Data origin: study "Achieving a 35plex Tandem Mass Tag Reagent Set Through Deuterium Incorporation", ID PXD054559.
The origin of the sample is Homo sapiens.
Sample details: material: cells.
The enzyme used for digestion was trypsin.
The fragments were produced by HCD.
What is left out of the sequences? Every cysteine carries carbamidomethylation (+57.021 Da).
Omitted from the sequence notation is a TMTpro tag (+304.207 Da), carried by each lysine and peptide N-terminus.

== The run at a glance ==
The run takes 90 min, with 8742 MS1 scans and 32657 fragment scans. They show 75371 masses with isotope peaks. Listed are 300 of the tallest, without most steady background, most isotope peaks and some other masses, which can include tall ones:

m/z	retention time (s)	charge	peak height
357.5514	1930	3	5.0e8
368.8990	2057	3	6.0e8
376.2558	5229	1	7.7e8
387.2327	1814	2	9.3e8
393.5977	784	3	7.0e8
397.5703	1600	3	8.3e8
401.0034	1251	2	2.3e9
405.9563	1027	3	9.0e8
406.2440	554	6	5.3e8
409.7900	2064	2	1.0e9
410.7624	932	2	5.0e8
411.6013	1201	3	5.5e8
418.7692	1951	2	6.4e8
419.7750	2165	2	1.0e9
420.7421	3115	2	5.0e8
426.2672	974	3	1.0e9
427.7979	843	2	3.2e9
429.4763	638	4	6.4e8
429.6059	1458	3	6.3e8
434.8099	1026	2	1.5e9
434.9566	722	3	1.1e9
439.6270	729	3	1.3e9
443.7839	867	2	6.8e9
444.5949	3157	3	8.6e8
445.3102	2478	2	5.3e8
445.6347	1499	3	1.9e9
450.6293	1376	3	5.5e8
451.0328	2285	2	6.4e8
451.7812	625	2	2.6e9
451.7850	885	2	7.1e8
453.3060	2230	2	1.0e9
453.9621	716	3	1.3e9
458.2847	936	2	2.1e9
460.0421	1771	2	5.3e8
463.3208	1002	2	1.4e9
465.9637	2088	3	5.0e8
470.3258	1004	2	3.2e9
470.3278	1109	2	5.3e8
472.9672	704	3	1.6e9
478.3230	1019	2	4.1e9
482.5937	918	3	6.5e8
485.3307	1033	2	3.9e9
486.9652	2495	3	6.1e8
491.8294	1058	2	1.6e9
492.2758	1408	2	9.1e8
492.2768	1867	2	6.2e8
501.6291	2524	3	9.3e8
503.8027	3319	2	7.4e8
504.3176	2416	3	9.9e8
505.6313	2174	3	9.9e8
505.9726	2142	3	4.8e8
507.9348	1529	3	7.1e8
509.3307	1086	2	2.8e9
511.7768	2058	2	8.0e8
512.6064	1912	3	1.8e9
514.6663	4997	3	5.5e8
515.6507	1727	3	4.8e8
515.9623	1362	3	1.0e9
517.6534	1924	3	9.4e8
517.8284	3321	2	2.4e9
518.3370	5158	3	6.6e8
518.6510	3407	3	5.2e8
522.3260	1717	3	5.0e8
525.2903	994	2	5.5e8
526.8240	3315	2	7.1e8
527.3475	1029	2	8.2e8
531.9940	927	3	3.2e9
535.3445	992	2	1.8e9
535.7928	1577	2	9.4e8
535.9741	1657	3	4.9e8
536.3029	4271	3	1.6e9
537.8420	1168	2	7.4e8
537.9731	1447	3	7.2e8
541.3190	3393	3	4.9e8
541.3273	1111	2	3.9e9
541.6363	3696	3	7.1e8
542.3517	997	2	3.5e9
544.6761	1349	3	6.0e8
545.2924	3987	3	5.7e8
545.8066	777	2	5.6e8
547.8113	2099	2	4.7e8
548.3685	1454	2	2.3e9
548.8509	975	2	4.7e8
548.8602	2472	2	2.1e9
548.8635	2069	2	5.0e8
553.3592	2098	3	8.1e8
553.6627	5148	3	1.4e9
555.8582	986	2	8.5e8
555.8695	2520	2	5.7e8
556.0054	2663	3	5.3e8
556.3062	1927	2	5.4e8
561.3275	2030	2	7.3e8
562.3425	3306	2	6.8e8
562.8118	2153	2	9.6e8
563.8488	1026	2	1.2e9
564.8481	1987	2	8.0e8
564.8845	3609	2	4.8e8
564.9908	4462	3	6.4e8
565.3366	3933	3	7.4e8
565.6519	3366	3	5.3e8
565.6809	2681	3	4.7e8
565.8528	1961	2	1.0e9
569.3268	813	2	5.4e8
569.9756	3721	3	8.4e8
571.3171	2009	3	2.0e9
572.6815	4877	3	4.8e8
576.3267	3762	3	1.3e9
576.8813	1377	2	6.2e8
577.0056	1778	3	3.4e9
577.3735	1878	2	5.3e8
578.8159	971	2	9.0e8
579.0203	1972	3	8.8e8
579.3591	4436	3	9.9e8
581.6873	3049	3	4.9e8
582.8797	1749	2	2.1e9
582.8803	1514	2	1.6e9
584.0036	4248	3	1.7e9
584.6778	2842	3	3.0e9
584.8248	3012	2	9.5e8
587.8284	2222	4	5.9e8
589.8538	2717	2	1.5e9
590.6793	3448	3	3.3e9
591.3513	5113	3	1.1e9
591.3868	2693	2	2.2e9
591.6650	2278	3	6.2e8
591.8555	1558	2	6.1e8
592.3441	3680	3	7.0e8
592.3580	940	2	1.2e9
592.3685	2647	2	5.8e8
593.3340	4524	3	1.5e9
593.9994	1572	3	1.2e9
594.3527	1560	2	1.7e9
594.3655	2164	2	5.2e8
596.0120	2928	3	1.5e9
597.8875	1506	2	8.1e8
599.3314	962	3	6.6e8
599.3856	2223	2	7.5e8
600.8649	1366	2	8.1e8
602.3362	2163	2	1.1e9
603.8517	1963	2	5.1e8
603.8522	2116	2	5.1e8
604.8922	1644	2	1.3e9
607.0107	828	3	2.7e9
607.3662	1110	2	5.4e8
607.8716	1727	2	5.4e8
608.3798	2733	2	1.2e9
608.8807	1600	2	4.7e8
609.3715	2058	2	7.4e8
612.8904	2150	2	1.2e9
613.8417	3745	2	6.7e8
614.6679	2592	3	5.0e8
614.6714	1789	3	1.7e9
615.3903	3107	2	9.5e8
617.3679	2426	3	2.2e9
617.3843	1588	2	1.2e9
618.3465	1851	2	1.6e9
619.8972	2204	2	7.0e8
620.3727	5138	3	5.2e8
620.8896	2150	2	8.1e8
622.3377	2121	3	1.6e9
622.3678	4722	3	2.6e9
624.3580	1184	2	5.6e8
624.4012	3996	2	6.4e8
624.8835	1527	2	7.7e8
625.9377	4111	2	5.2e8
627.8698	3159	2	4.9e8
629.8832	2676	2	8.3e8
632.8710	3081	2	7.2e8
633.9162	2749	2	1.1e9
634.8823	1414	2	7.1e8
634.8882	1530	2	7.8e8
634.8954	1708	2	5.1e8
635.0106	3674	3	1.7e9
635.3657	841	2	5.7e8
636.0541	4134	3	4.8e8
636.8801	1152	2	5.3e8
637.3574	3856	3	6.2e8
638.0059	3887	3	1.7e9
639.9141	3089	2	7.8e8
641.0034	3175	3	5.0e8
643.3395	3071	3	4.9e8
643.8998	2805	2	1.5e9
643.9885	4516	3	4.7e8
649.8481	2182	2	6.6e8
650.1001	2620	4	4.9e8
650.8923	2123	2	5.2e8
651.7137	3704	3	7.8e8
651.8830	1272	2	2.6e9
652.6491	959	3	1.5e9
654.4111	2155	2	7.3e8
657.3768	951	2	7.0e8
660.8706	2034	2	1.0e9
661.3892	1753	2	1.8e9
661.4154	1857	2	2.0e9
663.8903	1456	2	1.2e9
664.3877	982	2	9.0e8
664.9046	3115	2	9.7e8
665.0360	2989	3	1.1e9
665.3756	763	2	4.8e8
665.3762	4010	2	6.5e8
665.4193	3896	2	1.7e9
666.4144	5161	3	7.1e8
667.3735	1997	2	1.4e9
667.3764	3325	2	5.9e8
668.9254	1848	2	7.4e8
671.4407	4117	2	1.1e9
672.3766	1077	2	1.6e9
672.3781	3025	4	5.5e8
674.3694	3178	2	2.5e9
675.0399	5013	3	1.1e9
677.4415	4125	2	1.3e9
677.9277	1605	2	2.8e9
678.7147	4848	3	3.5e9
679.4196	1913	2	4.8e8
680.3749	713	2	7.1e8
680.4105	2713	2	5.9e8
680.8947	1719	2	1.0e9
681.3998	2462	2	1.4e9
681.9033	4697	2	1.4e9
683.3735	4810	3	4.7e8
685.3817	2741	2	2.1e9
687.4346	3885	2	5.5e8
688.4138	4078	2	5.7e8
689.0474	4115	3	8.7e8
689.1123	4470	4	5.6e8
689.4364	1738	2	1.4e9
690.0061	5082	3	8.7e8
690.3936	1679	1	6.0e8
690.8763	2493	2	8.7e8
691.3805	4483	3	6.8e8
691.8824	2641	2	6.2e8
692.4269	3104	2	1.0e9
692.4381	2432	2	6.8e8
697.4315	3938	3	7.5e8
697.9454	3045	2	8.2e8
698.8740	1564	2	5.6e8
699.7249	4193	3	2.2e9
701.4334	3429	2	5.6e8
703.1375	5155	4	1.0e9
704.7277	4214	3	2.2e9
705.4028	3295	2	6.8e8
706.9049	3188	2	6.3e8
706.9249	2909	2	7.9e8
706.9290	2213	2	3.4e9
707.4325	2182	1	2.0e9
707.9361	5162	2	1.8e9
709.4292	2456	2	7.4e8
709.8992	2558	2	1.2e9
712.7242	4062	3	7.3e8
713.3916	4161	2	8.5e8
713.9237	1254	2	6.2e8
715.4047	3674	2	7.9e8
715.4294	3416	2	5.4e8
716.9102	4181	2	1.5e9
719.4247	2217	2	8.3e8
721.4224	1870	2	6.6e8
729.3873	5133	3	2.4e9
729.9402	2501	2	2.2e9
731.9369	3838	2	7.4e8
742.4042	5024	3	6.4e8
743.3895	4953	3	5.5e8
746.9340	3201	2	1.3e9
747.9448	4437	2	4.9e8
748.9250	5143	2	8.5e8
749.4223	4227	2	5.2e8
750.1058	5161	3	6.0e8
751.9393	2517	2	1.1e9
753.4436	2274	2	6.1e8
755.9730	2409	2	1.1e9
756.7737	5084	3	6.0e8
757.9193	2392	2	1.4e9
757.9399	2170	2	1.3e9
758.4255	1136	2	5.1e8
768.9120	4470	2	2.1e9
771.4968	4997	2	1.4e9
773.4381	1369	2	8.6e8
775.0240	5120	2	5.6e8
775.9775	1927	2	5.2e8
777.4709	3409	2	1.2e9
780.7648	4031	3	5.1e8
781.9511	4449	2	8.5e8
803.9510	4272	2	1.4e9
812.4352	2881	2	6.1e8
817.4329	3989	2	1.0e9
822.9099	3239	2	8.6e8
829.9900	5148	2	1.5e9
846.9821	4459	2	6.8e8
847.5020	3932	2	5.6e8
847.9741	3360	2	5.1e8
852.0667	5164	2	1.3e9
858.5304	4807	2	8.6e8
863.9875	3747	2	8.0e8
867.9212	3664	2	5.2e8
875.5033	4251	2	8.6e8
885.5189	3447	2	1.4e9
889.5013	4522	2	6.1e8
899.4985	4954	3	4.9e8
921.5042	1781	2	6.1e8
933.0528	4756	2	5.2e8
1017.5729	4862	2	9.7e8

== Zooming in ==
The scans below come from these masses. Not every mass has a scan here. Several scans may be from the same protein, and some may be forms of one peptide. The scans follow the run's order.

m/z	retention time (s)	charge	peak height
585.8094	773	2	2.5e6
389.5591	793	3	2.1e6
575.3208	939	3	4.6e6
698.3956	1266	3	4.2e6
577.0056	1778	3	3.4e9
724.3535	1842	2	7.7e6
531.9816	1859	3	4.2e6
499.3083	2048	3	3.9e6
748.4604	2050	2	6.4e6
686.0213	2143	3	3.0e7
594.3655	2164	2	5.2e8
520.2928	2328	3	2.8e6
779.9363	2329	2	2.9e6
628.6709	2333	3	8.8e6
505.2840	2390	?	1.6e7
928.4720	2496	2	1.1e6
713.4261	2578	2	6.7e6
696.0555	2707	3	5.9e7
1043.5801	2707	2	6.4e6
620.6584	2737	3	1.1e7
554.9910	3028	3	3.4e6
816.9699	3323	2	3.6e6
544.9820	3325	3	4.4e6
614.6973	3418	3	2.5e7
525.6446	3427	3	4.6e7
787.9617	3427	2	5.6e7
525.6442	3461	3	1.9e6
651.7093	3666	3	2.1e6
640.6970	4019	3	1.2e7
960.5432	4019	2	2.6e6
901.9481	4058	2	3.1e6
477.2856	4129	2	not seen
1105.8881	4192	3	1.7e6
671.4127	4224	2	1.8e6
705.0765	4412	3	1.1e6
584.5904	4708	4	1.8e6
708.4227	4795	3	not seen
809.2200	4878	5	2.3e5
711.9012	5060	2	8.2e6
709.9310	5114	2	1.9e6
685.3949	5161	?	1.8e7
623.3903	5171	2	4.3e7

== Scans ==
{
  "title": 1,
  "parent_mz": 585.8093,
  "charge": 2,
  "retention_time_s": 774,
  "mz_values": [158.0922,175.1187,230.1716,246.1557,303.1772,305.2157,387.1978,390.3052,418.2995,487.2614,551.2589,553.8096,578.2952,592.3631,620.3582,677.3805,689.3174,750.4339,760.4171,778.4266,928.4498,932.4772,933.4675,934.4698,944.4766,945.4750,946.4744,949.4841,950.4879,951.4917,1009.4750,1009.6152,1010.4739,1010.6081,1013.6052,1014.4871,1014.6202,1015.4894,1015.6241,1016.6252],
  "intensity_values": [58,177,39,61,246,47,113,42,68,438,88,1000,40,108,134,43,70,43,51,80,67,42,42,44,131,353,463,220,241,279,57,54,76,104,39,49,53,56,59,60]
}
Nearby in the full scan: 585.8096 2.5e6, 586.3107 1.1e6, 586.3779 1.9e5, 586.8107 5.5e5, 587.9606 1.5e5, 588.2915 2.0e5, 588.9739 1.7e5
Match: LSDGTM[Oxidation]AR - firm, 99%
Annotated peaks:
y1-NH3: 158.0922
y1: 175.1187
y2: 246.1557
whole tag: 305.2157
a1: 390.3052
b1: 418.2995
y5-CH4SO: 487.2614
y5: 551.2589
parent-CH4SO 2+: 553.8096
a3: 592.3631
b3: 620.3582
b4: 677.3805
y7-CH4SO: 689.3174
a5: 750.4339
b5-H2O: 760.4171
b5: 778.4266

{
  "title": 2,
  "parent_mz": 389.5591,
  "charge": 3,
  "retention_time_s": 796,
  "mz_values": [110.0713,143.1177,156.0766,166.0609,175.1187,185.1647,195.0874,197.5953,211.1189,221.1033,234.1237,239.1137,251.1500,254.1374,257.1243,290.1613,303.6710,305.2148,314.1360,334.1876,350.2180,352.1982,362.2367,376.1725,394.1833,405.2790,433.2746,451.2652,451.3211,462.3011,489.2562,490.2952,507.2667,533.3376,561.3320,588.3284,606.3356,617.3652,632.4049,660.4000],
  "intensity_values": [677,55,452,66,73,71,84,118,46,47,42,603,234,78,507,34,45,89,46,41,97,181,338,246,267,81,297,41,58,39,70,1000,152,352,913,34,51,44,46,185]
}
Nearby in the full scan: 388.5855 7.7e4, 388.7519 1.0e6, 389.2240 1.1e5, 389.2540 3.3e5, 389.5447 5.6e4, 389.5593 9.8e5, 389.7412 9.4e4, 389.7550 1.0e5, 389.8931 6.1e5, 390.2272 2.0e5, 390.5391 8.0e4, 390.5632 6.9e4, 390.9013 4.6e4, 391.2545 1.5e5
Match: GAGAVIHTH - firm, 99%
Annotated peaks:
imm(H): 110.0713
y1: 156.0766
y3 2+: 197.5953
y2-H2O: 239.1137
IH internal: 251.1500
y4 2+: 254.1374
y2: 257.1243
y5 2+: 303.6710
whole tag: 305.2148
IHT-H2O internal: 334.1876
VIH internal: 350.2180
IHT internal: 352.1982
b1: 362.2367
y3-H2O: 376.1725
y3: 394.1833
a2: 405.2790
b2: 433.2746
VIHT internal: 451.2652
a3: 462.3011
y4-H2O: 489.2562
b3: 490.2952
y4: 507.2667
a4: 533.3376
b4: 561.3320
y5-H2O: 588.3284
y5: 606.3356
a5: 632.4049
b5: 660.4000

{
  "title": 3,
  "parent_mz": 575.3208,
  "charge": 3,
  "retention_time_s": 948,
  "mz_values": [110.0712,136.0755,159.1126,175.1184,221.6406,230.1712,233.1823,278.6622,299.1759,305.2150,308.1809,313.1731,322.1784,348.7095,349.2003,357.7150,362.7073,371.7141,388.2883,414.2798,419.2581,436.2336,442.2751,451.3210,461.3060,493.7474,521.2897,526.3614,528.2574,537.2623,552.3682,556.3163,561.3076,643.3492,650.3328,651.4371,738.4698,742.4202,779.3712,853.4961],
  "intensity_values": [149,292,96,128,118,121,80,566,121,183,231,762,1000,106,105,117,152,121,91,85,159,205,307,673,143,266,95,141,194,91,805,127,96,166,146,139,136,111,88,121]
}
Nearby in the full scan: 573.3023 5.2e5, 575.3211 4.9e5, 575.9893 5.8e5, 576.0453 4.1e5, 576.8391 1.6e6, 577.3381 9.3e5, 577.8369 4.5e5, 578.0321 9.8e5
Match: HNSVEDSVTK - firm, 99%
Annotated peaks:
imm(H): 110.0712
b1 2+: 221.6406
b2 2+: 278.6622
whole tag: 305.2150
b3-H2O 2+: 313.1731
b3 2+: 322.1784
b4-H2O 2+: 362.7073
b4 2+: 371.7141
a1: 414.2798
b5 2+: 436.2336
b1: 442.2751
y1: 451.3210
b6 2+: 493.7474
b7-H2O 2+: 528.2574
b7 2+: 537.2623
y2: 552.3682
b2: 556.3163
b3: 643.3492
y3: 651.4371
y4: 738.4698
b4: 742.4202
y5: 853.4961

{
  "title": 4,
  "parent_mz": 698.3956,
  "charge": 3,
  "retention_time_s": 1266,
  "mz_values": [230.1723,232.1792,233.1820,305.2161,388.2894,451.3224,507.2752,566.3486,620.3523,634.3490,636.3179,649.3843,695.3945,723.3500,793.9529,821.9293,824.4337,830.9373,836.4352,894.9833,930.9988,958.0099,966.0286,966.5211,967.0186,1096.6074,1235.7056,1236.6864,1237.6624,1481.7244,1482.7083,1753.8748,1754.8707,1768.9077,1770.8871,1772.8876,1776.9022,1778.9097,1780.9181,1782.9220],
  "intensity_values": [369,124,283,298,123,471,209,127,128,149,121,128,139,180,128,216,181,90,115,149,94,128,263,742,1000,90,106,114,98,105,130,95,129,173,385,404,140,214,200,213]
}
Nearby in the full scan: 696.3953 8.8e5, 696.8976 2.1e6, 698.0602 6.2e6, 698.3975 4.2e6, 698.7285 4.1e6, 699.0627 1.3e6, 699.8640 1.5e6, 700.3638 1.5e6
Match: SDESIKEEDK as its M+1 isotope - firm, 99%
Annotated peaks:
whole tag: 305.2161
y1: 451.3224
b2: 507.2752
y2: 566.3486
b3: 636.3179
y3: 695.3945
b4: 723.3500
y4: 824.4337
b5: 836.4352

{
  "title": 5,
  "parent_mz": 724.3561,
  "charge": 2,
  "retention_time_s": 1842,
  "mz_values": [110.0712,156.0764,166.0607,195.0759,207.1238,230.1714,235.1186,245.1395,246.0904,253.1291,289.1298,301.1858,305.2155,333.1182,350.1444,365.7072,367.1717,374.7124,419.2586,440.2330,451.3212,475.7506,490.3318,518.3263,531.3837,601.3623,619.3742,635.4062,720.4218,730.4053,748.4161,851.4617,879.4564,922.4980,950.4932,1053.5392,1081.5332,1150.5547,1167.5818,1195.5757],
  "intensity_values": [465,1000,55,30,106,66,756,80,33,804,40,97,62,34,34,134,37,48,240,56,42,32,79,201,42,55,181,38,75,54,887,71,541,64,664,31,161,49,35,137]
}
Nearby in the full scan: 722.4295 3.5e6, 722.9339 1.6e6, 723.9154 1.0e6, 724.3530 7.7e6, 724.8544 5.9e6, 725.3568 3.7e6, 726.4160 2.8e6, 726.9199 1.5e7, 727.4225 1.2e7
Match: NVTEMAMNPH - firm, 99%
Annotated peaks:
imm(H): 110.0712
y1: 156.0764
y2-H2O: 235.1186
MN internal: 246.0904
y2: 253.1291
whole tag: 305.2155
y3-NH3: 350.1444
y3: 367.1717
b1: 419.2586
a2: 490.3318
b2: 518.3263
b3-H2O: 601.3623
b3: 619.3742
a4: 720.4218
b4-H2O: 730.4053
b4: 748.4161
a5: 851.4617
b5: 879.4564
a6: 922.4980
b6: 950.4932
a7: 1053.5392
b7: 1081.5332
a8: 1167.5818
b8: 1195.5757

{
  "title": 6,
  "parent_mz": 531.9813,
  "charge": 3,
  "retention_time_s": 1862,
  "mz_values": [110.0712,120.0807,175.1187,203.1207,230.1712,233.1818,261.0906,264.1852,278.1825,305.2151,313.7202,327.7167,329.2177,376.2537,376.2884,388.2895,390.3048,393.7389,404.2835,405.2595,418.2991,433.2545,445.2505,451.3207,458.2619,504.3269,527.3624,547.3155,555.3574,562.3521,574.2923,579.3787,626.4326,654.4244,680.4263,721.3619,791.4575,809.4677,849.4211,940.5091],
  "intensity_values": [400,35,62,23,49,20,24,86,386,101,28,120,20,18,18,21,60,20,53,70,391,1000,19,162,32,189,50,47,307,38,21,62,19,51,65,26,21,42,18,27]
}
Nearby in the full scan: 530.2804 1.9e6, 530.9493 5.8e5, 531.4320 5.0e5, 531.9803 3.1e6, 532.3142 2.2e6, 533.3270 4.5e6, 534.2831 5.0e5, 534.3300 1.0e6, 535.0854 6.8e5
Match: LHVMETQK - firm, 99%
Annotated peaks:
imm(H): 110.0712
ME internal: 261.0906
b2 2+: 278.1825
whole tag: 305.2151
b3 2+: 327.7167
a1: 390.3048
b1: 418.2991
y1: 451.3207
a2: 527.3624
b2: 555.3574
y2-NH3: 562.3521
y2: 579.3787
a3: 626.4326
b3: 654.4244
y3: 680.4263
y4-H2O: 791.4575
y4: 809.4677
y5: 940.5091

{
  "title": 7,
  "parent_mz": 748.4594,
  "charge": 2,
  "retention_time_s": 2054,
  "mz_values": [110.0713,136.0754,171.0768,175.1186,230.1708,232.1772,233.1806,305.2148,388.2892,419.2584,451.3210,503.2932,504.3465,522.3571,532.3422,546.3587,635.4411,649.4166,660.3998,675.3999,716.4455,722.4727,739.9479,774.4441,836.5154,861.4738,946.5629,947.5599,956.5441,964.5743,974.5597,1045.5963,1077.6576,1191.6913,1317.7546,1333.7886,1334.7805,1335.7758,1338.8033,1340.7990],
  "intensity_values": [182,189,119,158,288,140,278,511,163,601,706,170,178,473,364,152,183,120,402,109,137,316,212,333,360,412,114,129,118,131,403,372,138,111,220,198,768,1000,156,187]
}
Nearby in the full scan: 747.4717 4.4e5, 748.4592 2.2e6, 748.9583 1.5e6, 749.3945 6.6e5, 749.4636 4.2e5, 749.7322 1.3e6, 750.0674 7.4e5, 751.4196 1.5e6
Match: NLQNSLAK - firm, 99%
Annotated peaks:
whole tag: 305.2148
b1: 419.2584
y1: 451.3210
a2: 504.3465
y2: 522.3571
b2: 532.3422
y3: 635.4411
b3: 660.3998
y4: 722.4727
parent-NH3 2+: 739.9479
b4: 774.4441
y5: 836.5154
b5: 861.4738
y6-H2O: 946.5629
y6-H2O M+1: 947.5599
b6-H2O: 956.5441
y6: 964.5743
b6: 974.5597
b7: 1045.5963
y7: 1077.6576

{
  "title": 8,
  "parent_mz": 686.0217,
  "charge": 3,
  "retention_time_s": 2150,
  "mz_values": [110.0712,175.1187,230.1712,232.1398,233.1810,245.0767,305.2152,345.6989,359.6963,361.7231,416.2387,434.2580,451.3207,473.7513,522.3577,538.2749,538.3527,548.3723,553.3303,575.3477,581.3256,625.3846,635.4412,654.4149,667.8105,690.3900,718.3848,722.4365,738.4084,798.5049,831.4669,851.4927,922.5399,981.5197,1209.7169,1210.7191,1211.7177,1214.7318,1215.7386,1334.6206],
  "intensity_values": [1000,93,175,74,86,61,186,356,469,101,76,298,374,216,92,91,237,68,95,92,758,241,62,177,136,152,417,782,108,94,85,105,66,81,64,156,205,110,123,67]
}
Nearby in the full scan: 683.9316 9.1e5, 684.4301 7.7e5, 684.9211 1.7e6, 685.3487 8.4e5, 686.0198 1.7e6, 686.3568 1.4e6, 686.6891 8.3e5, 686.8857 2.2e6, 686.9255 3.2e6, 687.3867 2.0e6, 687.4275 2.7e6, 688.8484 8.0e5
Match: EFHLN[Deamidated]ESGDPSSK - firm, 99%
Annotated peaks:
imm(H): 110.0712
N[Deamidated]E internal: 245.0767
whole tag: 305.2152
b3 2+: 359.6963
y4 2+: 361.7231
b4 2+: 416.2387
b1: 434.2580
y1: 451.3207
b5 2+: 473.7513
b6 2+: 538.2749
y2: 538.3527
a2: 553.3303
b2: 581.3256
y3: 625.3846
b9 2+: 667.8105
a3: 690.3900
b3: 718.3848
y4: 722.4365
b4: 831.4669
y7: 981.5197
b9: 1334.6206

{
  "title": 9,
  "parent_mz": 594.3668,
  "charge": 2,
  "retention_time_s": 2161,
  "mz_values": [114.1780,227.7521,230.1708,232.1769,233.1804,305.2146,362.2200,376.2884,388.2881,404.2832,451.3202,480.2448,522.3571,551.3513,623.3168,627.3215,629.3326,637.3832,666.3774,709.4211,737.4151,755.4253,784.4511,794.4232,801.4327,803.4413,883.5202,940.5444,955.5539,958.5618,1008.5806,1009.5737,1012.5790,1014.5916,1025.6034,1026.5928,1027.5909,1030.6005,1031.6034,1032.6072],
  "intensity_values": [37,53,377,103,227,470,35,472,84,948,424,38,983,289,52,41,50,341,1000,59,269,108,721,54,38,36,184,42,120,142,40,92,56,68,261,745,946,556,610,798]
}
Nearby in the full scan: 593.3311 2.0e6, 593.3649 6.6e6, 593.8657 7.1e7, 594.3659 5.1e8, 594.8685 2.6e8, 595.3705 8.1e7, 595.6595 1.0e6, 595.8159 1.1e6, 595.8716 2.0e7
Match: none found

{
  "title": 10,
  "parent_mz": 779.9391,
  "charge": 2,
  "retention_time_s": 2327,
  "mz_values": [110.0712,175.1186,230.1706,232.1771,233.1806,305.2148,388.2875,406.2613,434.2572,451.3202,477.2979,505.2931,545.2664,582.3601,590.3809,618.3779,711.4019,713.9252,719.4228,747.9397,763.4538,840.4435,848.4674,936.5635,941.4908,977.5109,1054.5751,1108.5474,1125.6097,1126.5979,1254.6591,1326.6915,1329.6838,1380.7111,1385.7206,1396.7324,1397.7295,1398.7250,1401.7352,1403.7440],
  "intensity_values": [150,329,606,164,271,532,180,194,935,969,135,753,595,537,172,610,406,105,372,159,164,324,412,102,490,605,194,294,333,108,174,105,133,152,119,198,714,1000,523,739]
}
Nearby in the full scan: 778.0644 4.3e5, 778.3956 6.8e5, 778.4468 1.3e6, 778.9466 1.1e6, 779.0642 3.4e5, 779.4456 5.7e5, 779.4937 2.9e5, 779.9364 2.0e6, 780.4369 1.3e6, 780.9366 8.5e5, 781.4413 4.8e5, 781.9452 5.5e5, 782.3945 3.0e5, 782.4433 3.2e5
Match: EALTEEMK - firm, 99%
Annotated peaks:
whole tag: 305.2148
a1: 406.2613
b1: 434.2572
y1: 451.3202
a2: 477.2979
b2: 505.2931
y2: 582.3601
a3: 590.3809
b3: 618.3779
y3: 711.4019
b4: 719.4228
y4: 840.4435
b5: 848.4674
y5: 941.4908
b6: 977.5109
y6: 1054.5751
b7: 1108.5474
y7: 1125.6097

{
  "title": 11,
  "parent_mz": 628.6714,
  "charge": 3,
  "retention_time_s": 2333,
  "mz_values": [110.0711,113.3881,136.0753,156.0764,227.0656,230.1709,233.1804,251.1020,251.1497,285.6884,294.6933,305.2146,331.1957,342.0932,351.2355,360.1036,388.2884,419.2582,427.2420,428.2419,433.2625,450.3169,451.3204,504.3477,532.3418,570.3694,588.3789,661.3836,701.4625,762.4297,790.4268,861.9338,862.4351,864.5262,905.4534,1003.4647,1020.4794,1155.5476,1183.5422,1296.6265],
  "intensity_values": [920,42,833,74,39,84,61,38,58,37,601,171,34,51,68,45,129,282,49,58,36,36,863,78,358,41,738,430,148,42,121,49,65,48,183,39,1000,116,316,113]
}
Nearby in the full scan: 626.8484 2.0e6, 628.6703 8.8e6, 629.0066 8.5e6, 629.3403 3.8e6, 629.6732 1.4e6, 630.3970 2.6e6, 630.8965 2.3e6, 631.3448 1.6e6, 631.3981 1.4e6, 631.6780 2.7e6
Match: NLEEDDYLHK - firm, 99%
Annotated peaks:
imm(H): 110.0711
imm(Y): 136.0753
LH internal: 251.1497
y2 2+: 294.6933
whole tag: 305.2146
EDD-H2O internal: 342.0932
y3 2+: 351.2355
EDD internal: 360.1036
b1: 419.2582
y1: 451.3204
a2: 504.3477
b2: 532.3418
y2-H2O: 570.3694
y2: 588.3789
b3: 661.3836
y3: 701.4625
a4: 762.4297
b4: 790.4268
y4: 864.5262
b5: 905.4534
b6: 1020.4794
a7: 1155.5476
b7: 1183.5422
b8: 1296.6265

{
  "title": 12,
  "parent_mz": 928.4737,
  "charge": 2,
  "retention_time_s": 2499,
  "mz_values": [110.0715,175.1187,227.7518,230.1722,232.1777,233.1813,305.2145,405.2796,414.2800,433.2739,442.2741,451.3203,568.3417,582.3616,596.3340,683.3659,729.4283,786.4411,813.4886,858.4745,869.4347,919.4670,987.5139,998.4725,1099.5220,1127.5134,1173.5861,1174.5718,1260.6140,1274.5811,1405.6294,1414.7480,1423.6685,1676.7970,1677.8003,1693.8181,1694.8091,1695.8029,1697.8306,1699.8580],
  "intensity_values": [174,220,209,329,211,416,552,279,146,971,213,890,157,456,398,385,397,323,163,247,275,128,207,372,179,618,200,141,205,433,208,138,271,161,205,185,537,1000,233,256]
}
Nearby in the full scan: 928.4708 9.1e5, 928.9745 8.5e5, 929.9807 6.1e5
Match: QYSGEEEFMK - firm, 99%
Annotated peaks:
whole tag: 305.2145
a1: 405.2796
b1: 433.2739
y1: 451.3203
a2: 568.3417
y2: 582.3616
b2: 596.3340
b3: 683.3659
y3: 729.4283
y4: 858.4745
b5: 869.4347
parent-H2O 2+: 919.4670
y5: 987.5139
b6: 998.4725
y6-NH3: 1099.5220
b7: 1127.5134
y7: 1173.5861
y8: 1260.6140
b8: 1274.5811
b9: 1405.6294
y9: 1423.6685

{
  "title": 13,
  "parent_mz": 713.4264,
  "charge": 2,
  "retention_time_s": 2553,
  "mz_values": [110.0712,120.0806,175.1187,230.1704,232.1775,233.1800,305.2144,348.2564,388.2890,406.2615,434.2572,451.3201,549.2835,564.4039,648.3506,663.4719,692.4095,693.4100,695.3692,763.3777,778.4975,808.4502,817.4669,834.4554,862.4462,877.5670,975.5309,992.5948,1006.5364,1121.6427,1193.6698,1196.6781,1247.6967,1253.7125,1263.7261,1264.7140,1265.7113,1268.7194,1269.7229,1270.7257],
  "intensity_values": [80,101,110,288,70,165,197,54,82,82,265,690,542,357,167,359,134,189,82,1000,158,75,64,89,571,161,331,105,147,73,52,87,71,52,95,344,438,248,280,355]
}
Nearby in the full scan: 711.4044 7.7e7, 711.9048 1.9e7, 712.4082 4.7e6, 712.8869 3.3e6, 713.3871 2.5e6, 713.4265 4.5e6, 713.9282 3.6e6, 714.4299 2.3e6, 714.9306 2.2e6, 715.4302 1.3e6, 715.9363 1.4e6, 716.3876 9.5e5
Match: EDVDVLK - firm, 99%
Annotated peaks:
whole tag: 305.2144
a1: 406.2615
b1: 434.2572
y1: 451.3201
b2: 549.2835
y2: 564.4039
b3: 648.3506
y3: 663.4719
b4: 763.3777
y4: 778.4975
a5: 834.4554
b5: 862.4462
y5: 877.5670
b6: 975.5309
y6: 992.5948

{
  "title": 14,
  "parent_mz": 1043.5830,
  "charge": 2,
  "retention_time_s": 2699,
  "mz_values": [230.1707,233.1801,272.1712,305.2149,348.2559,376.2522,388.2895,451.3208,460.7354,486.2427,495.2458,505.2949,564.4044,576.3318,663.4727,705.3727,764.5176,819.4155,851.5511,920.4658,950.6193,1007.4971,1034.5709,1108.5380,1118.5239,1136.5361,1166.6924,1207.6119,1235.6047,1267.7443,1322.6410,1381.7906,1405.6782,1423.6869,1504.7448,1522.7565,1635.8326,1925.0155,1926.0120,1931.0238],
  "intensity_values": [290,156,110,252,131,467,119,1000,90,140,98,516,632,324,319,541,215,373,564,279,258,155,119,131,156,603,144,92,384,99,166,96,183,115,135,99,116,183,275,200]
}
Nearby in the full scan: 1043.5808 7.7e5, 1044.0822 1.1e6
Match: AEAENTSEVSTVLK - firm, 99%
Annotated peaks:
whole tag: 305.2149
a1: 348.2559
b1: 376.2522
y1: 451.3208
b2: 505.2949
y2: 564.4044
b3: 576.3318
y3: 663.4727
b4: 705.3727
y4: 764.5176
b5: 819.4155
y5: 851.5511
b6: 920.4658
y6: 950.6193
b7: 1007.4971
parent-H2O 2+: 1034.5709
a8: 1108.5380
b8-H2O: 1118.5239
b8: 1136.5361
y8: 1166.6924
a9: 1207.6119
b9: 1235.6047
y9: 1267.7443
b10: 1322.6410
y10: 1381.7906
b11-H2O: 1405.6782
b11: 1423.6869
b12-H2O: 1504.7448
b12: 1522.7565
b13: 1635.8326

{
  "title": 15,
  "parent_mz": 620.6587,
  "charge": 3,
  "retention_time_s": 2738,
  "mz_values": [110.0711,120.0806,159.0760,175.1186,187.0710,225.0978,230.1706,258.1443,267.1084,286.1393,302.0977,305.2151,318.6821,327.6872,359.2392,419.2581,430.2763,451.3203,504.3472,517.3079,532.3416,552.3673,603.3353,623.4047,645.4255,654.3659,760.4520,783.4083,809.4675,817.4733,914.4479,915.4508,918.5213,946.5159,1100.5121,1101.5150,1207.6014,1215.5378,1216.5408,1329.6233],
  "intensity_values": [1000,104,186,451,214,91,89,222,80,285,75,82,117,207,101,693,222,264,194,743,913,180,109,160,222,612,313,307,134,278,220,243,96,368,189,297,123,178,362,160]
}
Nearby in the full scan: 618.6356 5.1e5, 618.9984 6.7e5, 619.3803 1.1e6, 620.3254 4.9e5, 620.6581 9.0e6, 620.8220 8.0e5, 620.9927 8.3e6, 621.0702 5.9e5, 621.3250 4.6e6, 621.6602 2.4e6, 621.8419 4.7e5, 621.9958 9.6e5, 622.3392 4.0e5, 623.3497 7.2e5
Match: NLLDGEMEHSAALR - firm, 99%
Annotated peaks:
imm(H): 110.0711
SA internal: 159.0760
y1: 175.1186
GE internal: 187.0710
HS internal: 225.0978
EH internal: 267.1084
LDG internal: 286.1393
DGE internal: 302.0977
whole tag: 305.2151
y6-H2O 2+: 318.6821
y6 2+: 327.6872
y3: 359.2392
b1: 419.2581
y4: 430.2763
a2: 504.3472
y5: 517.3079
b2: 532.3416
b3: 645.4255
y6: 654.3659
b4: 760.4520
y7: 783.4083
b5: 817.4733
y8: 914.4479
y8 M+1: 915.4508
a6: 918.5213
b6: 946.5159
y10: 1100.5121
y11: 1215.5378

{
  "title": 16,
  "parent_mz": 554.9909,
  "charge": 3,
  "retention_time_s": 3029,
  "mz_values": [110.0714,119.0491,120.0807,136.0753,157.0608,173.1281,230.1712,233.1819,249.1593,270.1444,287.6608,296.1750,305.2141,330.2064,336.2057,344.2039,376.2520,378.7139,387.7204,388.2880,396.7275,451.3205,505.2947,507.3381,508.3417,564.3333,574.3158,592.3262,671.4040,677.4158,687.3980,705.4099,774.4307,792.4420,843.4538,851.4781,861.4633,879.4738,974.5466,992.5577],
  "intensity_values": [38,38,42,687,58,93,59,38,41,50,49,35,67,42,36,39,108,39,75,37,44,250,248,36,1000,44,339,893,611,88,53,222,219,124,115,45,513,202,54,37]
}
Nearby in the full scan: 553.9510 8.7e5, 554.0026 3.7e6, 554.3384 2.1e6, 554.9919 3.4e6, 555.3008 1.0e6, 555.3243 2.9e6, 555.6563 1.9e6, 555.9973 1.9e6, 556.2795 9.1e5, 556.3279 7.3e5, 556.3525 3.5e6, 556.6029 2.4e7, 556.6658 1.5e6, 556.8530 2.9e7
Match: AESISSLYGK - firm, 99%
Annotated peaks:
imm(Y): 136.0753
whole tag: 305.2141
y3 2+: 336.2057
b1: 376.2520
y1: 451.3205
b2: 505.2947
y2: 508.3417
a3: 564.3333
b3-H2O: 574.3158
b3: 592.3262
y3: 671.4040
a4: 677.4158
b4-H2O: 687.3980
b4: 705.4099
b5-H2O: 774.4307
b5: 792.4420
a6: 851.4781
b6-H2O: 861.4633
b6: 879.4738
b7-H2O: 974.5466
b7: 992.5577

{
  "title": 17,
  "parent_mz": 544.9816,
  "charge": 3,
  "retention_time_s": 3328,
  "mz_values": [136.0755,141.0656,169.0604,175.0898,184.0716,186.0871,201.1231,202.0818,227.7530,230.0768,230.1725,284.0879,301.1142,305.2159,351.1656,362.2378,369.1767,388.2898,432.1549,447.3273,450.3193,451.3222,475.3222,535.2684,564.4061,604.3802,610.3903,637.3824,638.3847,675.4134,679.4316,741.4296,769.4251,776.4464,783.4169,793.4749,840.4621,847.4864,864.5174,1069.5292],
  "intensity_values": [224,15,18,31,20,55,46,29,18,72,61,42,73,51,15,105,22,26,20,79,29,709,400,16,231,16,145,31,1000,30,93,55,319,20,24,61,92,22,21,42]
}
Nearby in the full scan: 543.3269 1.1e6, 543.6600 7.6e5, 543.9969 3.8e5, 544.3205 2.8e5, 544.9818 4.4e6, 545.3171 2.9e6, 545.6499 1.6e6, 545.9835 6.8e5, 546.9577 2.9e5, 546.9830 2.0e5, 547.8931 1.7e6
Match: GLYMANDLK - firm, 99%
Annotated peaks:
imm(Y): 136.0755
AN internal: 186.0871
ND-CO internal: 202.0818
ND internal: 230.0768
AND internal: 301.1142
whole tag: 305.2159
b1: 362.2378
MAND internal: 432.1549
a2: 447.3273
y1: 451.3222
b2: 475.3222
y2: 564.4061
a3: 610.3903
b3: 638.3847
y3: 679.4316
a4: 741.4296
b4: 769.4251
y4-NH3: 776.4464
y4: 793.4749
b5: 840.4621
y5-NH3: 847.4864
y5: 864.5174
b7: 1069.5292

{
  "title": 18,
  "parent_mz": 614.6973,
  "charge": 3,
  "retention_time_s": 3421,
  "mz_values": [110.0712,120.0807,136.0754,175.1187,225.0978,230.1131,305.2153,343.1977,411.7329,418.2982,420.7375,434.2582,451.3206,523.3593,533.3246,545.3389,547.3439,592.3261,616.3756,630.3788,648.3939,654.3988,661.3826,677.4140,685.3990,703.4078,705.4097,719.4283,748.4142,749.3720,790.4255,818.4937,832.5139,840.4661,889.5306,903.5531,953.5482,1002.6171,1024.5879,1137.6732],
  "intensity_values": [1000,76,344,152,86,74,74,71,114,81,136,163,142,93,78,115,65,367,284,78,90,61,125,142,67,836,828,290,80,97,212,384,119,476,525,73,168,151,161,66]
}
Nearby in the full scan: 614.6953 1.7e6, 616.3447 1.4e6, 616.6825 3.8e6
Match: ETGLLALHSAALVSR - firm, 99%
Annotated peaks:
imm(H): 110.0712
y1: 175.1187
HS internal: 225.0978
SAA internal: 230.1131
whole tag: 305.2153
SAAL internal: 343.1977
y8-H2O 2+: 411.7329
y8 2+: 420.7375
b1: 434.2582
y5: 545.3389
b3: 592.3261
y6: 616.3756
y13 2+: 654.3988
a4: 677.4140
y7-H2O: 685.3990
y7: 703.4078
b4: 705.4097
b5: 818.4937
y8: 840.4661
b6: 889.5306
y9: 953.5482
b7: 1002.6171
y10: 1024.5879
y11: 1137.6732

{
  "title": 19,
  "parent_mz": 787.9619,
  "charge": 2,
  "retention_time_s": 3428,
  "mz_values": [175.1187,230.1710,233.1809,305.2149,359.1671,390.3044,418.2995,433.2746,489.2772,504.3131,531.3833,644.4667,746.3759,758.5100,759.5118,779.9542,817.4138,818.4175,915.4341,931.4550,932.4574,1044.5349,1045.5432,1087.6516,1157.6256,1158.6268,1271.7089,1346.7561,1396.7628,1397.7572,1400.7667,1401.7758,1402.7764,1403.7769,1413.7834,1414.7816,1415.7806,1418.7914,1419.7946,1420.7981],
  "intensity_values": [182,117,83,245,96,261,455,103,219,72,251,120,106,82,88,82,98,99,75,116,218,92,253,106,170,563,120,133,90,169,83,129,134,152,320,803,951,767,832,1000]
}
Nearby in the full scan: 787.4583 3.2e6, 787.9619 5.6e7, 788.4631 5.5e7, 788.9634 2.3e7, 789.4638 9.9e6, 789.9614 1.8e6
Match: ILLNAGAEINSR - firm, 99%
Annotated peaks:
y1: 175.1187
whole tag: 305.2149
y3-NH3: 359.1671
a1: 390.3044
b1: 418.2995
y4: 489.2772
b2: 531.3833
b3: 644.4667
y7: 746.3759
b4: 758.5100
y8: 817.4138
y8 M+1: 818.4175
y9: 931.4550
y10: 1044.5349
y11: 1157.6256

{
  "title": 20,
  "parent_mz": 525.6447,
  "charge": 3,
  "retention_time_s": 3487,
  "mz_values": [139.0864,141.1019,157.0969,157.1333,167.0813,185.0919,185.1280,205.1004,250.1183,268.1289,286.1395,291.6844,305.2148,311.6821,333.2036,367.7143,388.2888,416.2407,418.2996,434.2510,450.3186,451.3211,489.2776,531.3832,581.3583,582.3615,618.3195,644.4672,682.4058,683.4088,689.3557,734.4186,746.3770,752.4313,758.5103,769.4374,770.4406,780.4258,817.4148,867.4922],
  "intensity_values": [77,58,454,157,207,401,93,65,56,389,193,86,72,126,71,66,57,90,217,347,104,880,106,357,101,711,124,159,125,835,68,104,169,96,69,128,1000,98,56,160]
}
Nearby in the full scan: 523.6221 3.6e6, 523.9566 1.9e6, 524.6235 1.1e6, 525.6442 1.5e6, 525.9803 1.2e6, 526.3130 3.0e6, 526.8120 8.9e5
Same neutral mass as scan 19, at another charge. Shared peaks include scan 19's b1, b2, b3, b4, y4, y7 and y8.
Match: ILLNAGAEINSR - firm, 99%
Annotated peaks:
whole tag: 305.2148
b1: 418.2996
y4: 489.2776
b2: 531.3832
y5: 618.3195
b3: 644.4672
y6: 689.3557
y7: 746.3770
b4: 758.5103
y8: 817.4148

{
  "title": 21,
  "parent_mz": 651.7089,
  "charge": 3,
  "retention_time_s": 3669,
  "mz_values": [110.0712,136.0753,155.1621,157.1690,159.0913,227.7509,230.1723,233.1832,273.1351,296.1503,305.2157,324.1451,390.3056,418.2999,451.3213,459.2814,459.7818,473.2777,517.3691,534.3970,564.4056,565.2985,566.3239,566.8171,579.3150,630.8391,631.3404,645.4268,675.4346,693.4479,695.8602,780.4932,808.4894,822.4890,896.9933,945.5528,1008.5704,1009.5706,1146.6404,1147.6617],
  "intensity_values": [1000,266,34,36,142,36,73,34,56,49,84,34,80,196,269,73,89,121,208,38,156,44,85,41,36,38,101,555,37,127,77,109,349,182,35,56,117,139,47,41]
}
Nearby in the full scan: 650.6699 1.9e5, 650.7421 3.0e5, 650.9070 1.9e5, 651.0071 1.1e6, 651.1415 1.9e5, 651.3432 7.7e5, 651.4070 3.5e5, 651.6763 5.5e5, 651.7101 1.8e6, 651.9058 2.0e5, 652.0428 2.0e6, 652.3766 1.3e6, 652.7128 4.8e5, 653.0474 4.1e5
Match: IVQYHWEELK - firm, 99%
Annotated peaks:
imm(H): 110.0712
imm(Y): 136.0753
imm(W): 159.0913
HW-CO internal: 296.1503
whole tag: 305.2157
HW internal: 324.1451
a1: 390.3056
b1: 418.2999
y1: 451.3213
b5 2+: 473.2777
b2: 517.3691
y2: 564.4056
b6 2+: 566.3239
b7 2+: 630.8391
b3: 645.4268
y3-H2O: 675.4346
y3: 693.4479
a4: 780.4932
b4: 808.4894
y4: 822.4890
b5: 945.5528
y5: 1008.5704
y5 M+1: 1009.5706

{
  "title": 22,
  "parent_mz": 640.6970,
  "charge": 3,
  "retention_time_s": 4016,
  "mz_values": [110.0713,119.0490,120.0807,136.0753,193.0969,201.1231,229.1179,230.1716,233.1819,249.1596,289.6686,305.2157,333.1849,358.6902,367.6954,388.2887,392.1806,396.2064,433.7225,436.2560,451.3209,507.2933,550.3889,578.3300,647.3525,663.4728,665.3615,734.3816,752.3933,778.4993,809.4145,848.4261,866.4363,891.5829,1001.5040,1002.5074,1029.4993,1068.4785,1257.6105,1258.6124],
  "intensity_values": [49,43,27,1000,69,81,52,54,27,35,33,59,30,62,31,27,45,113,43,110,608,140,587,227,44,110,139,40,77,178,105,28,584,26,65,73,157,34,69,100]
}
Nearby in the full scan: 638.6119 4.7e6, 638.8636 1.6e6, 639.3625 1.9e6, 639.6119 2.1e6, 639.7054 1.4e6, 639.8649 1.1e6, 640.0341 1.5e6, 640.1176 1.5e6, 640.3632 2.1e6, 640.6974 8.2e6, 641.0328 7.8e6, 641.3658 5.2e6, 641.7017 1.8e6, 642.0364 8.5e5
Match: MAASSGGYLDIVK - firm, 99%
Annotated peaks:
imm(Y): 136.0753
LD-CO internal: 201.1231
LD internal: 229.1179
whole tag: 305.2157
YLD internal: 392.1806
b1: 436.2560
y1: 451.3209
b2: 507.2933
y2: 550.3889
b3: 578.3300
b4-H2O: 647.3525
y3: 663.4728
b4: 665.3615
b5-H2O: 734.3816
b5: 752.3933
y4: 778.4993
b6: 809.4145
b7-H2O: 848.4261
b7: 866.4363
y5: 891.5829
a8: 1001.5040
a8 M+1: 1002.5074
b8: 1029.4993
b10: 1257.6105
b10 M+1: 1258.6124

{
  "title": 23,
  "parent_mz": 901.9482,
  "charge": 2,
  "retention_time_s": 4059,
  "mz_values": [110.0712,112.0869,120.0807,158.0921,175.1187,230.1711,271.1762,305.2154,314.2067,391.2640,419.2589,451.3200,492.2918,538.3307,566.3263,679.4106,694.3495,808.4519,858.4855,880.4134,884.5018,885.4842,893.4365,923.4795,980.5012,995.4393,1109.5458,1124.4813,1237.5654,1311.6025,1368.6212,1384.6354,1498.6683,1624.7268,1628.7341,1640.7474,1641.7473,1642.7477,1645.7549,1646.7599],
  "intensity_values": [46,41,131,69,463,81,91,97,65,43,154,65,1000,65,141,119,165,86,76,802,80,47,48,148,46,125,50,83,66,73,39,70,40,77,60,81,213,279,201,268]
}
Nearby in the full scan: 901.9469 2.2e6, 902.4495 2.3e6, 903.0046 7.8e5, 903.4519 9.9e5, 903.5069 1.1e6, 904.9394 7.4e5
Match: NFLEDGESDGFLR - firm, 99%
Annotated peaks:
imm(R-NH3): 112.0869
imm(F): 120.0807
y1-NH3: 158.0921
y1: 175.1187
y2-NH3: 271.1762
whole tag: 305.2154
a1: 391.2640
b1: 419.2589
y4: 492.2918
a2: 538.3307
b2: 566.3263
b3: 679.4106
y6: 694.3495
b4: 808.4519
y8: 880.4134
parent-NH3 2+: 893.4365
b5: 923.4795
b6: 980.5012
y9: 995.4393
b7: 1109.5458
y10: 1124.4813
y11: 1237.5654
b9: 1311.6025
b10: 1368.6212
y12: 1384.6354
b11-NH3: 1498.6683

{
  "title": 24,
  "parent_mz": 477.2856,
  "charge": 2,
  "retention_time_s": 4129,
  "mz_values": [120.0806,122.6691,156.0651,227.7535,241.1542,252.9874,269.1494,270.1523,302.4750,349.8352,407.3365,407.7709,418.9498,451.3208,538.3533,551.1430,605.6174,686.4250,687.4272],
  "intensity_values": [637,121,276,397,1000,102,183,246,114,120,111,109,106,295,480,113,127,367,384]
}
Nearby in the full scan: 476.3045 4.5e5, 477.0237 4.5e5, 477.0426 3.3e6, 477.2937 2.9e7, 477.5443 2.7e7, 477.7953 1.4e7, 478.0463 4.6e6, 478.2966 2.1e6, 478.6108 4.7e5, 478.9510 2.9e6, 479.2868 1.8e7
Match: unassigned

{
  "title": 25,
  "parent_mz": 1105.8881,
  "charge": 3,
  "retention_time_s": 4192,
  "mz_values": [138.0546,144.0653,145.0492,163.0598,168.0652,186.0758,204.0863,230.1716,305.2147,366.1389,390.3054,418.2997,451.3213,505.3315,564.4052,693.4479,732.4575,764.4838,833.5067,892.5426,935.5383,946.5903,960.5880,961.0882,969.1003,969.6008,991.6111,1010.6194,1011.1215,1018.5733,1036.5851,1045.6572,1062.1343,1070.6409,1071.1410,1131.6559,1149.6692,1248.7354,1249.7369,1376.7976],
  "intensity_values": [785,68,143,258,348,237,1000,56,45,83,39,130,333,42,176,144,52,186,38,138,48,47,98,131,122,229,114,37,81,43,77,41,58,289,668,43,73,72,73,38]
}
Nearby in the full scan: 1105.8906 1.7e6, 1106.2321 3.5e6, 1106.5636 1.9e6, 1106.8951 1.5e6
Match: ISN[Glycan:HexNAc2Hex6]LTIVQAEIK - good, 90%
Annotated peaks:
ox HexNAc fragment: 138.0546
ox HexNAc fragment: 144.0653
ox HexNAc-2H2O: 168.0652
ox HexNAc-H2O: 186.0758
ox HexNAc: 204.0863
whole tag: 305.2147
ox HexHexNAc: 366.1389
a1: 390.3054
b1: 418.2997
y1: 451.3213
b2: 505.3315
y2: 564.4052
y3: 693.4479
b4: 732.4575
y4: 764.4838
b5: 833.5067
y5: 892.5426
b6: 946.5903
Y0 2+: 969.1003
Y0 2+ M+1: 969.6008
y6: 991.6111
b7: 1045.6572
Y1 2+: 1070.6409
Y1 2+ M+1: 1071.1410

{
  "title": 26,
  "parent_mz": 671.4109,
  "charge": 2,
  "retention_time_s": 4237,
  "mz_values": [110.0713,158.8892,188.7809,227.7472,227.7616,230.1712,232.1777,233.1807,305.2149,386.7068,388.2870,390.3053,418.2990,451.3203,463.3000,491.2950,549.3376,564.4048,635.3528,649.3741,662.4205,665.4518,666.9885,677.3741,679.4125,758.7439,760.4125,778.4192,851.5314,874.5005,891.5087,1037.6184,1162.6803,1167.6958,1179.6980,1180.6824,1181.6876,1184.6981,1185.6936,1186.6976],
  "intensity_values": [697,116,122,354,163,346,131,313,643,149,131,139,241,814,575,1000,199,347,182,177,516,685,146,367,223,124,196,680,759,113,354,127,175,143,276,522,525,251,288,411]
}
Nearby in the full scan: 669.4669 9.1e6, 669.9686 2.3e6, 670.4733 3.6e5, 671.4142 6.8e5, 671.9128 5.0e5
Match: no confident match

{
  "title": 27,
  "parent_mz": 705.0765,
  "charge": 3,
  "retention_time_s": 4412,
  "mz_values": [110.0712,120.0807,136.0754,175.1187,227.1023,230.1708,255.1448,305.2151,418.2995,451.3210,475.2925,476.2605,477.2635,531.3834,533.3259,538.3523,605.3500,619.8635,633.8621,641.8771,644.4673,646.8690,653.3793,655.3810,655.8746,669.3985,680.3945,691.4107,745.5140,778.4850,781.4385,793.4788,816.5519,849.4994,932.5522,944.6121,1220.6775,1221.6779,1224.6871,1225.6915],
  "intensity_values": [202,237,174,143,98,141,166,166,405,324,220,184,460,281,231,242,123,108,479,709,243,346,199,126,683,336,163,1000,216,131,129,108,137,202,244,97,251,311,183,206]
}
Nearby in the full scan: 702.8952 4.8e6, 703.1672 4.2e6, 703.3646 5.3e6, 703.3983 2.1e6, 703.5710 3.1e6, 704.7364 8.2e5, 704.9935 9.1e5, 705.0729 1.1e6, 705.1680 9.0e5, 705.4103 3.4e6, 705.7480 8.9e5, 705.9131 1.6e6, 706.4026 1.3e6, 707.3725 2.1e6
Match: LLLTAQQM[Oxidation]LQDSK - firm, 99%
Annotated peaks:
whole tag: 305.2151
b1: 418.2995
y1: 451.3210
b2: 531.3834
y2: 538.3523
b3: 644.4673
y3: 653.3793
b4: 745.5140
y4: 781.4385
b5: 816.5519
b6: 944.6121

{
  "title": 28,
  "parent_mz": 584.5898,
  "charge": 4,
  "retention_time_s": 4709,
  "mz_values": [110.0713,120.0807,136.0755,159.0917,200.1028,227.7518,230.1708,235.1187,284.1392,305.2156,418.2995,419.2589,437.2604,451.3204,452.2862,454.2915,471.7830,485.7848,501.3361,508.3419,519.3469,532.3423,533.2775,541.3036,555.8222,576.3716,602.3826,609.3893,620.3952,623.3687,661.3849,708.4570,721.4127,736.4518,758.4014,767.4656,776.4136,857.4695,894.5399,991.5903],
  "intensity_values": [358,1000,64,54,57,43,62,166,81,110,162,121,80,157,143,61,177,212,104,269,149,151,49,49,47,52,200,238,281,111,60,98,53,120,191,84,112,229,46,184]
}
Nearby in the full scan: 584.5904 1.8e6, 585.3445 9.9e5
Match: LTTFQALQHPWVTGK - firm, 99%
Annotated peaks:
imm(H): 110.0713
imm(F): 120.0807
imm(W): 159.0917
QA internal: 200.1028
HP internal: 235.1187
PW internal: 284.1392
whole tag: 305.2156
b1: 418.2995
y1: 451.3204
b2-H2O: 501.3361
y2: 508.3419
b2: 519.3469
y7-H2O 2+: 555.8222
b3-H2O: 602.3826
y3: 609.3893
b3: 620.3952
y4: 708.4570
b10 2+: 721.4127
b4: 767.4656
y5: 894.5399
y6: 991.5903

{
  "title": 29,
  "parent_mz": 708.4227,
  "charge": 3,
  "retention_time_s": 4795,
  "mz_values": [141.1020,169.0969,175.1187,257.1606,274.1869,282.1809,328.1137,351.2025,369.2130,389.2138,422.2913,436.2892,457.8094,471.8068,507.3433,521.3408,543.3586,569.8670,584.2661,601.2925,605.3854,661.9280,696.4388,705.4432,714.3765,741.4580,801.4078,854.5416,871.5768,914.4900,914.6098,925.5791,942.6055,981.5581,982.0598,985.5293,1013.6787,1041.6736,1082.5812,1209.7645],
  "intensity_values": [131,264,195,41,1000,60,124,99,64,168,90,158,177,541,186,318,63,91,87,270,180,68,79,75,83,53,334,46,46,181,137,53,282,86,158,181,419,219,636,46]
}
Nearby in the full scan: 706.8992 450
Match: RVPTLAVPAISLPDDVR - firm, 99%
Annotated peaks:
PA-CO internal: 141.1020
PA internal: 169.0969
y1: 175.1187
y2-NH3: 257.1606
y2: 274.1869
PAI internal: 282.1809
PDD internal: 328.1137
PAIS internal: 369.2130
y3: 389.2138
b5 2+: 436.2892
b6 2+: 471.8068
b7 2+: 521.3408
b2-NH3: 543.3586
b8 2+: 569.8670
y5-NH3: 584.2661
y5: 601.2925
b9 2+: 605.3854
b10 2+: 661.9280
b11-H2O 2+: 696.4388
b11 2+: 705.4432
y6: 714.3765
b4-NH3: 741.4580
y7: 801.4078
b5-NH3: 854.5416
y8: 914.4900
a6: 914.6098
b6-NH3: 925.5791
b6: 942.6055
y9: 985.5293
a7: 1013.6787
b7: 1041.6736
y10: 1082.5812
b9: 1209.7645

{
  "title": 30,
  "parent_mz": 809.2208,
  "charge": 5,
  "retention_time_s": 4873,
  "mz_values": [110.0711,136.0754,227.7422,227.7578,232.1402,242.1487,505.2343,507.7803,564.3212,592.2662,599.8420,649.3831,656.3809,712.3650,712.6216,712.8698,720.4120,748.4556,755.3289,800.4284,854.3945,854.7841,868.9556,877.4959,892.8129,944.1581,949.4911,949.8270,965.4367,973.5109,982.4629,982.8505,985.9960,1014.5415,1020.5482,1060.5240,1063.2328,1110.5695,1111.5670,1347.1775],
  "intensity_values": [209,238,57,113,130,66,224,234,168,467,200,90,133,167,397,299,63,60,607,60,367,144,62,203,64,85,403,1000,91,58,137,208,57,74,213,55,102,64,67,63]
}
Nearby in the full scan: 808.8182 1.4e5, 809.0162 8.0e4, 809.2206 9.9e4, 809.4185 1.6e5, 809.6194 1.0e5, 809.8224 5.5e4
Match: AATTVEHLAIQCHWSQRPAVIGDVLQVYSGSEGR as its M+2 isotope - good, 95%
Annotated peaks:
imm(H): 110.0711
imm(Y): 136.0754
y2: 232.1402
IQ internal: 242.1487
y5: 505.2343
b7 2+: 507.7803
b8 2+: 564.3212
y6: 592.2662
b9 2+: 599.8420
b4: 649.3831
b10 2+: 656.3809
b11 2+: 720.4120
b5: 748.4556
y7: 755.3289
b12 2+: 800.4284
y8: 854.3945
b13 2+: 868.9556
b6: 877.4959
b23 3+: 949.4911
b23 3+ M+1: 949.8270
y9-NH3: 965.4367
y9: 982.4629
b7: 1014.5415
b16-H2O 2+: 1060.5240

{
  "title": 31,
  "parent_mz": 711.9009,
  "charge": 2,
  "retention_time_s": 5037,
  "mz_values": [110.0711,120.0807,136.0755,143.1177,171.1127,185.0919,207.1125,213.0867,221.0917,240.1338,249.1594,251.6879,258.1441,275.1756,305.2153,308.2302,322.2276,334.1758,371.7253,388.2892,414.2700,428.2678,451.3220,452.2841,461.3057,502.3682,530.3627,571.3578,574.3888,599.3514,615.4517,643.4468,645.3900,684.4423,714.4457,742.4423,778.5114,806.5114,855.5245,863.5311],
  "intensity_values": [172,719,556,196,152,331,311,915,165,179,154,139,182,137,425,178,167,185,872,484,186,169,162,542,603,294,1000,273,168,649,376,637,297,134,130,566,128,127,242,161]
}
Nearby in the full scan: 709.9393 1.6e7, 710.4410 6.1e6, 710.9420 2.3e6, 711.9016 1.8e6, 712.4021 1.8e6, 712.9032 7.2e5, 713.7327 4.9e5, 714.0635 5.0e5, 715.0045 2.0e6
Match: not identified

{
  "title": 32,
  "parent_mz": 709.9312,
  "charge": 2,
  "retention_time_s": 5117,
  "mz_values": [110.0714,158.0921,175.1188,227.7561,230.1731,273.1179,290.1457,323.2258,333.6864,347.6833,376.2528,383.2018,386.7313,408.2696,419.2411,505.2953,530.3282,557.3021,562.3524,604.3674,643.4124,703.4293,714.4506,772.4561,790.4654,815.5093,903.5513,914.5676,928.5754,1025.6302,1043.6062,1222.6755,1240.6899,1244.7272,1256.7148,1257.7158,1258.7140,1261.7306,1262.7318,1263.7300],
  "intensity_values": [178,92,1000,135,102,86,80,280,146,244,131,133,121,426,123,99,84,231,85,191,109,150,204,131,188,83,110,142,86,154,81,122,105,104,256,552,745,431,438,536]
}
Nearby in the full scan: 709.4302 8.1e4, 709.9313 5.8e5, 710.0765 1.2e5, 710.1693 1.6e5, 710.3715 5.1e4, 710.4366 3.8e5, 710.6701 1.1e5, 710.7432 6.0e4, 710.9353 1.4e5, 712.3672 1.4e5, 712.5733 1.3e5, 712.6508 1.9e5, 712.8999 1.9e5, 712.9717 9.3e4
Match: AEVVSLLLDR - firm, 99%
Annotated peaks:
y1-NH3: 158.0921
y1: 175.1188
y2-NH3: 273.1179
y2: 290.1457
b1: 376.2528
b2: 505.2953
b3: 604.3674
b4: 703.4293
b5-H2O: 772.4561
b5: 790.4654
y7: 815.5093
b6: 903.5513
y8: 914.5676
y9: 1043.6062
b9: 1244.7272

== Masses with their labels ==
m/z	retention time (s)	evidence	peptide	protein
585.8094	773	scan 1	LSDGTM[Oxidation]AR	DNMT1
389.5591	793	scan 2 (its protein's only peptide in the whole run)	GAGAVIHTH	APIP (rests on one peptide)
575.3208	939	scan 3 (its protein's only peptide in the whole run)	HNSVEDSVTK	CCNT1 (rests on one peptide)
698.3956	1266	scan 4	SDESIKEEDK as its M+1 isotope	DNMT1
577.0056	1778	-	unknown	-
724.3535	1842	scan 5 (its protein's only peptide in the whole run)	NVTEMAMNPH	DDX50 (rests on one peptide)
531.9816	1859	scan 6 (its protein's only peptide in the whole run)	LHVMETQK	DIXDC1 (rests on one peptide)
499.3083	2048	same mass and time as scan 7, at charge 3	NLQNSLAK	MYO5C
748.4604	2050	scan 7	NLQNSLAK	MYO5C
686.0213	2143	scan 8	EFHLN[Deamidated]ESGDPSSK	SET (or a close relative)
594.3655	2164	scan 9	unknown	-
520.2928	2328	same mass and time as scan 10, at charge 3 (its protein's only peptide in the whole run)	EALTEEMK	PPP1R21 (rests on one peptide)
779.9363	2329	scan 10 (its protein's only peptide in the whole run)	EALTEEMK	PPP1R21 (rests on one peptide)
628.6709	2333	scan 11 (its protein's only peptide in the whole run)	NLEEDDYLHK	STEAP1 (rests on one peptide)
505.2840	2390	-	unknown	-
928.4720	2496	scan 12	QYSGEEEFMK	MYO5C
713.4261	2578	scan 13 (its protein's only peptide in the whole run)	EDVDVLK	RTF2 (rests on one peptide)
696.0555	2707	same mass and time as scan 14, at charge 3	AEAENTSEVSTVLK	PKN1
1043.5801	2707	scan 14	AEAENTSEVSTVLK	PKN1
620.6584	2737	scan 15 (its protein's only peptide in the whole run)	NLLDGEMEHSAALR	SNX29 (rests on one peptide)
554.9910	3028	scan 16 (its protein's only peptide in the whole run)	AESISSLYGK	RPS6KC1 (rests on one peptide)
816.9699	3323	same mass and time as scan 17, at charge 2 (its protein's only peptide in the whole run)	GLYMANDLK	GSTK1 (rests on one peptide)
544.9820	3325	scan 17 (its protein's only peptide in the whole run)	GLYMANDLK	GSTK1 (rests on one peptide)
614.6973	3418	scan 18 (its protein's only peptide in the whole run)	ETGLLALHSAALVSR	ABCD1 (rests on one peptide)
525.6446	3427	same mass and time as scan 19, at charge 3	ILLNAGAEINSR	ANKHD1 (or a close relative)
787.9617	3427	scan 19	ILLNAGAEINSR	ANKHD1 (or a close relative)
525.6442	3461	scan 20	ILLNAGAEINSR	ANKHD1 (or a close relative)
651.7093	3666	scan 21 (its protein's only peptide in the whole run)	IVQYHWEELK	KIAA0319L (rests on one peptide)
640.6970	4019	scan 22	MAASSGGYLDIVK	ANKHD1
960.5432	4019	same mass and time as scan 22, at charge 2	MAASSGGYLDIVK	ANKHD1
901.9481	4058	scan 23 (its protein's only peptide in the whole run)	NFLEDGESDGFLR	TMEM59 (rests on one peptide)
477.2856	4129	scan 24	unknown	-
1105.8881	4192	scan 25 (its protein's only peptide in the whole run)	ISN[Glycan:HexNAc2Hex6]LTIVQAEIK	IKBIP (rests on one peptide)
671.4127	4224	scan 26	unknown	-
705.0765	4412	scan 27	LLLTAQQM[Oxidation]LQDSK	PKN1
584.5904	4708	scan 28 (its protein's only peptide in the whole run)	LTTFQALQHPWVTGK	CAMK4 (rests on one peptide)
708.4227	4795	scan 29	RVPTLAVPAISLPDDVR	DNMT1
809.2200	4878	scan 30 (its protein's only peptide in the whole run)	AATTVEHLAIQCHWSQRPAVIGDVLQVYSGSEGR as its M+2 isotope	DDX50 (rests on one peptide)
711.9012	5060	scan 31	unknown	-
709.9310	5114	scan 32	AEVVSLLLDR	ANKHD1
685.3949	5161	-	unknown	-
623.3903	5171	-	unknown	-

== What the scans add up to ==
- Scans 1, 4 and 29: 3 peptides of DNA (cytosine-5)-methyltransferase 1 (DNMT1, P26358). These scans cover residues 9-25, 189-198 and 1446-1453 of its 1616 residues.
- Scans 5 and 30: 2 peptides of ATP-dependent RNA helicase DDX50 (DDX50, Q9BQ39). These scans cover residues 358-391 and 401-410 of its 737 residues.
- Scans 7 and 12: 2 peptides of Unconventional myosin-Vc (MYO5C, Q9NQX4). These scans cover residues 1457-1466 and 1621-1628 of its 1742 residues.
- Scans 14 and 27: 2 peptides of Serine/threonine-protein kinase N1 (PKN1, Q16512). These scans cover residues 162-174 and 383-396 of its 942 residues.
- Scans 19, 20, 22 and 32: 3 peptides of Ankyrin repeat and KH domain-containing protein 1 (ANKHD1, Q8IWZ3). These scans cover residues 277-289, 1173-1184 and 1237-1246 of its 2542 residues. 1 of the peptides could also come from a close relative.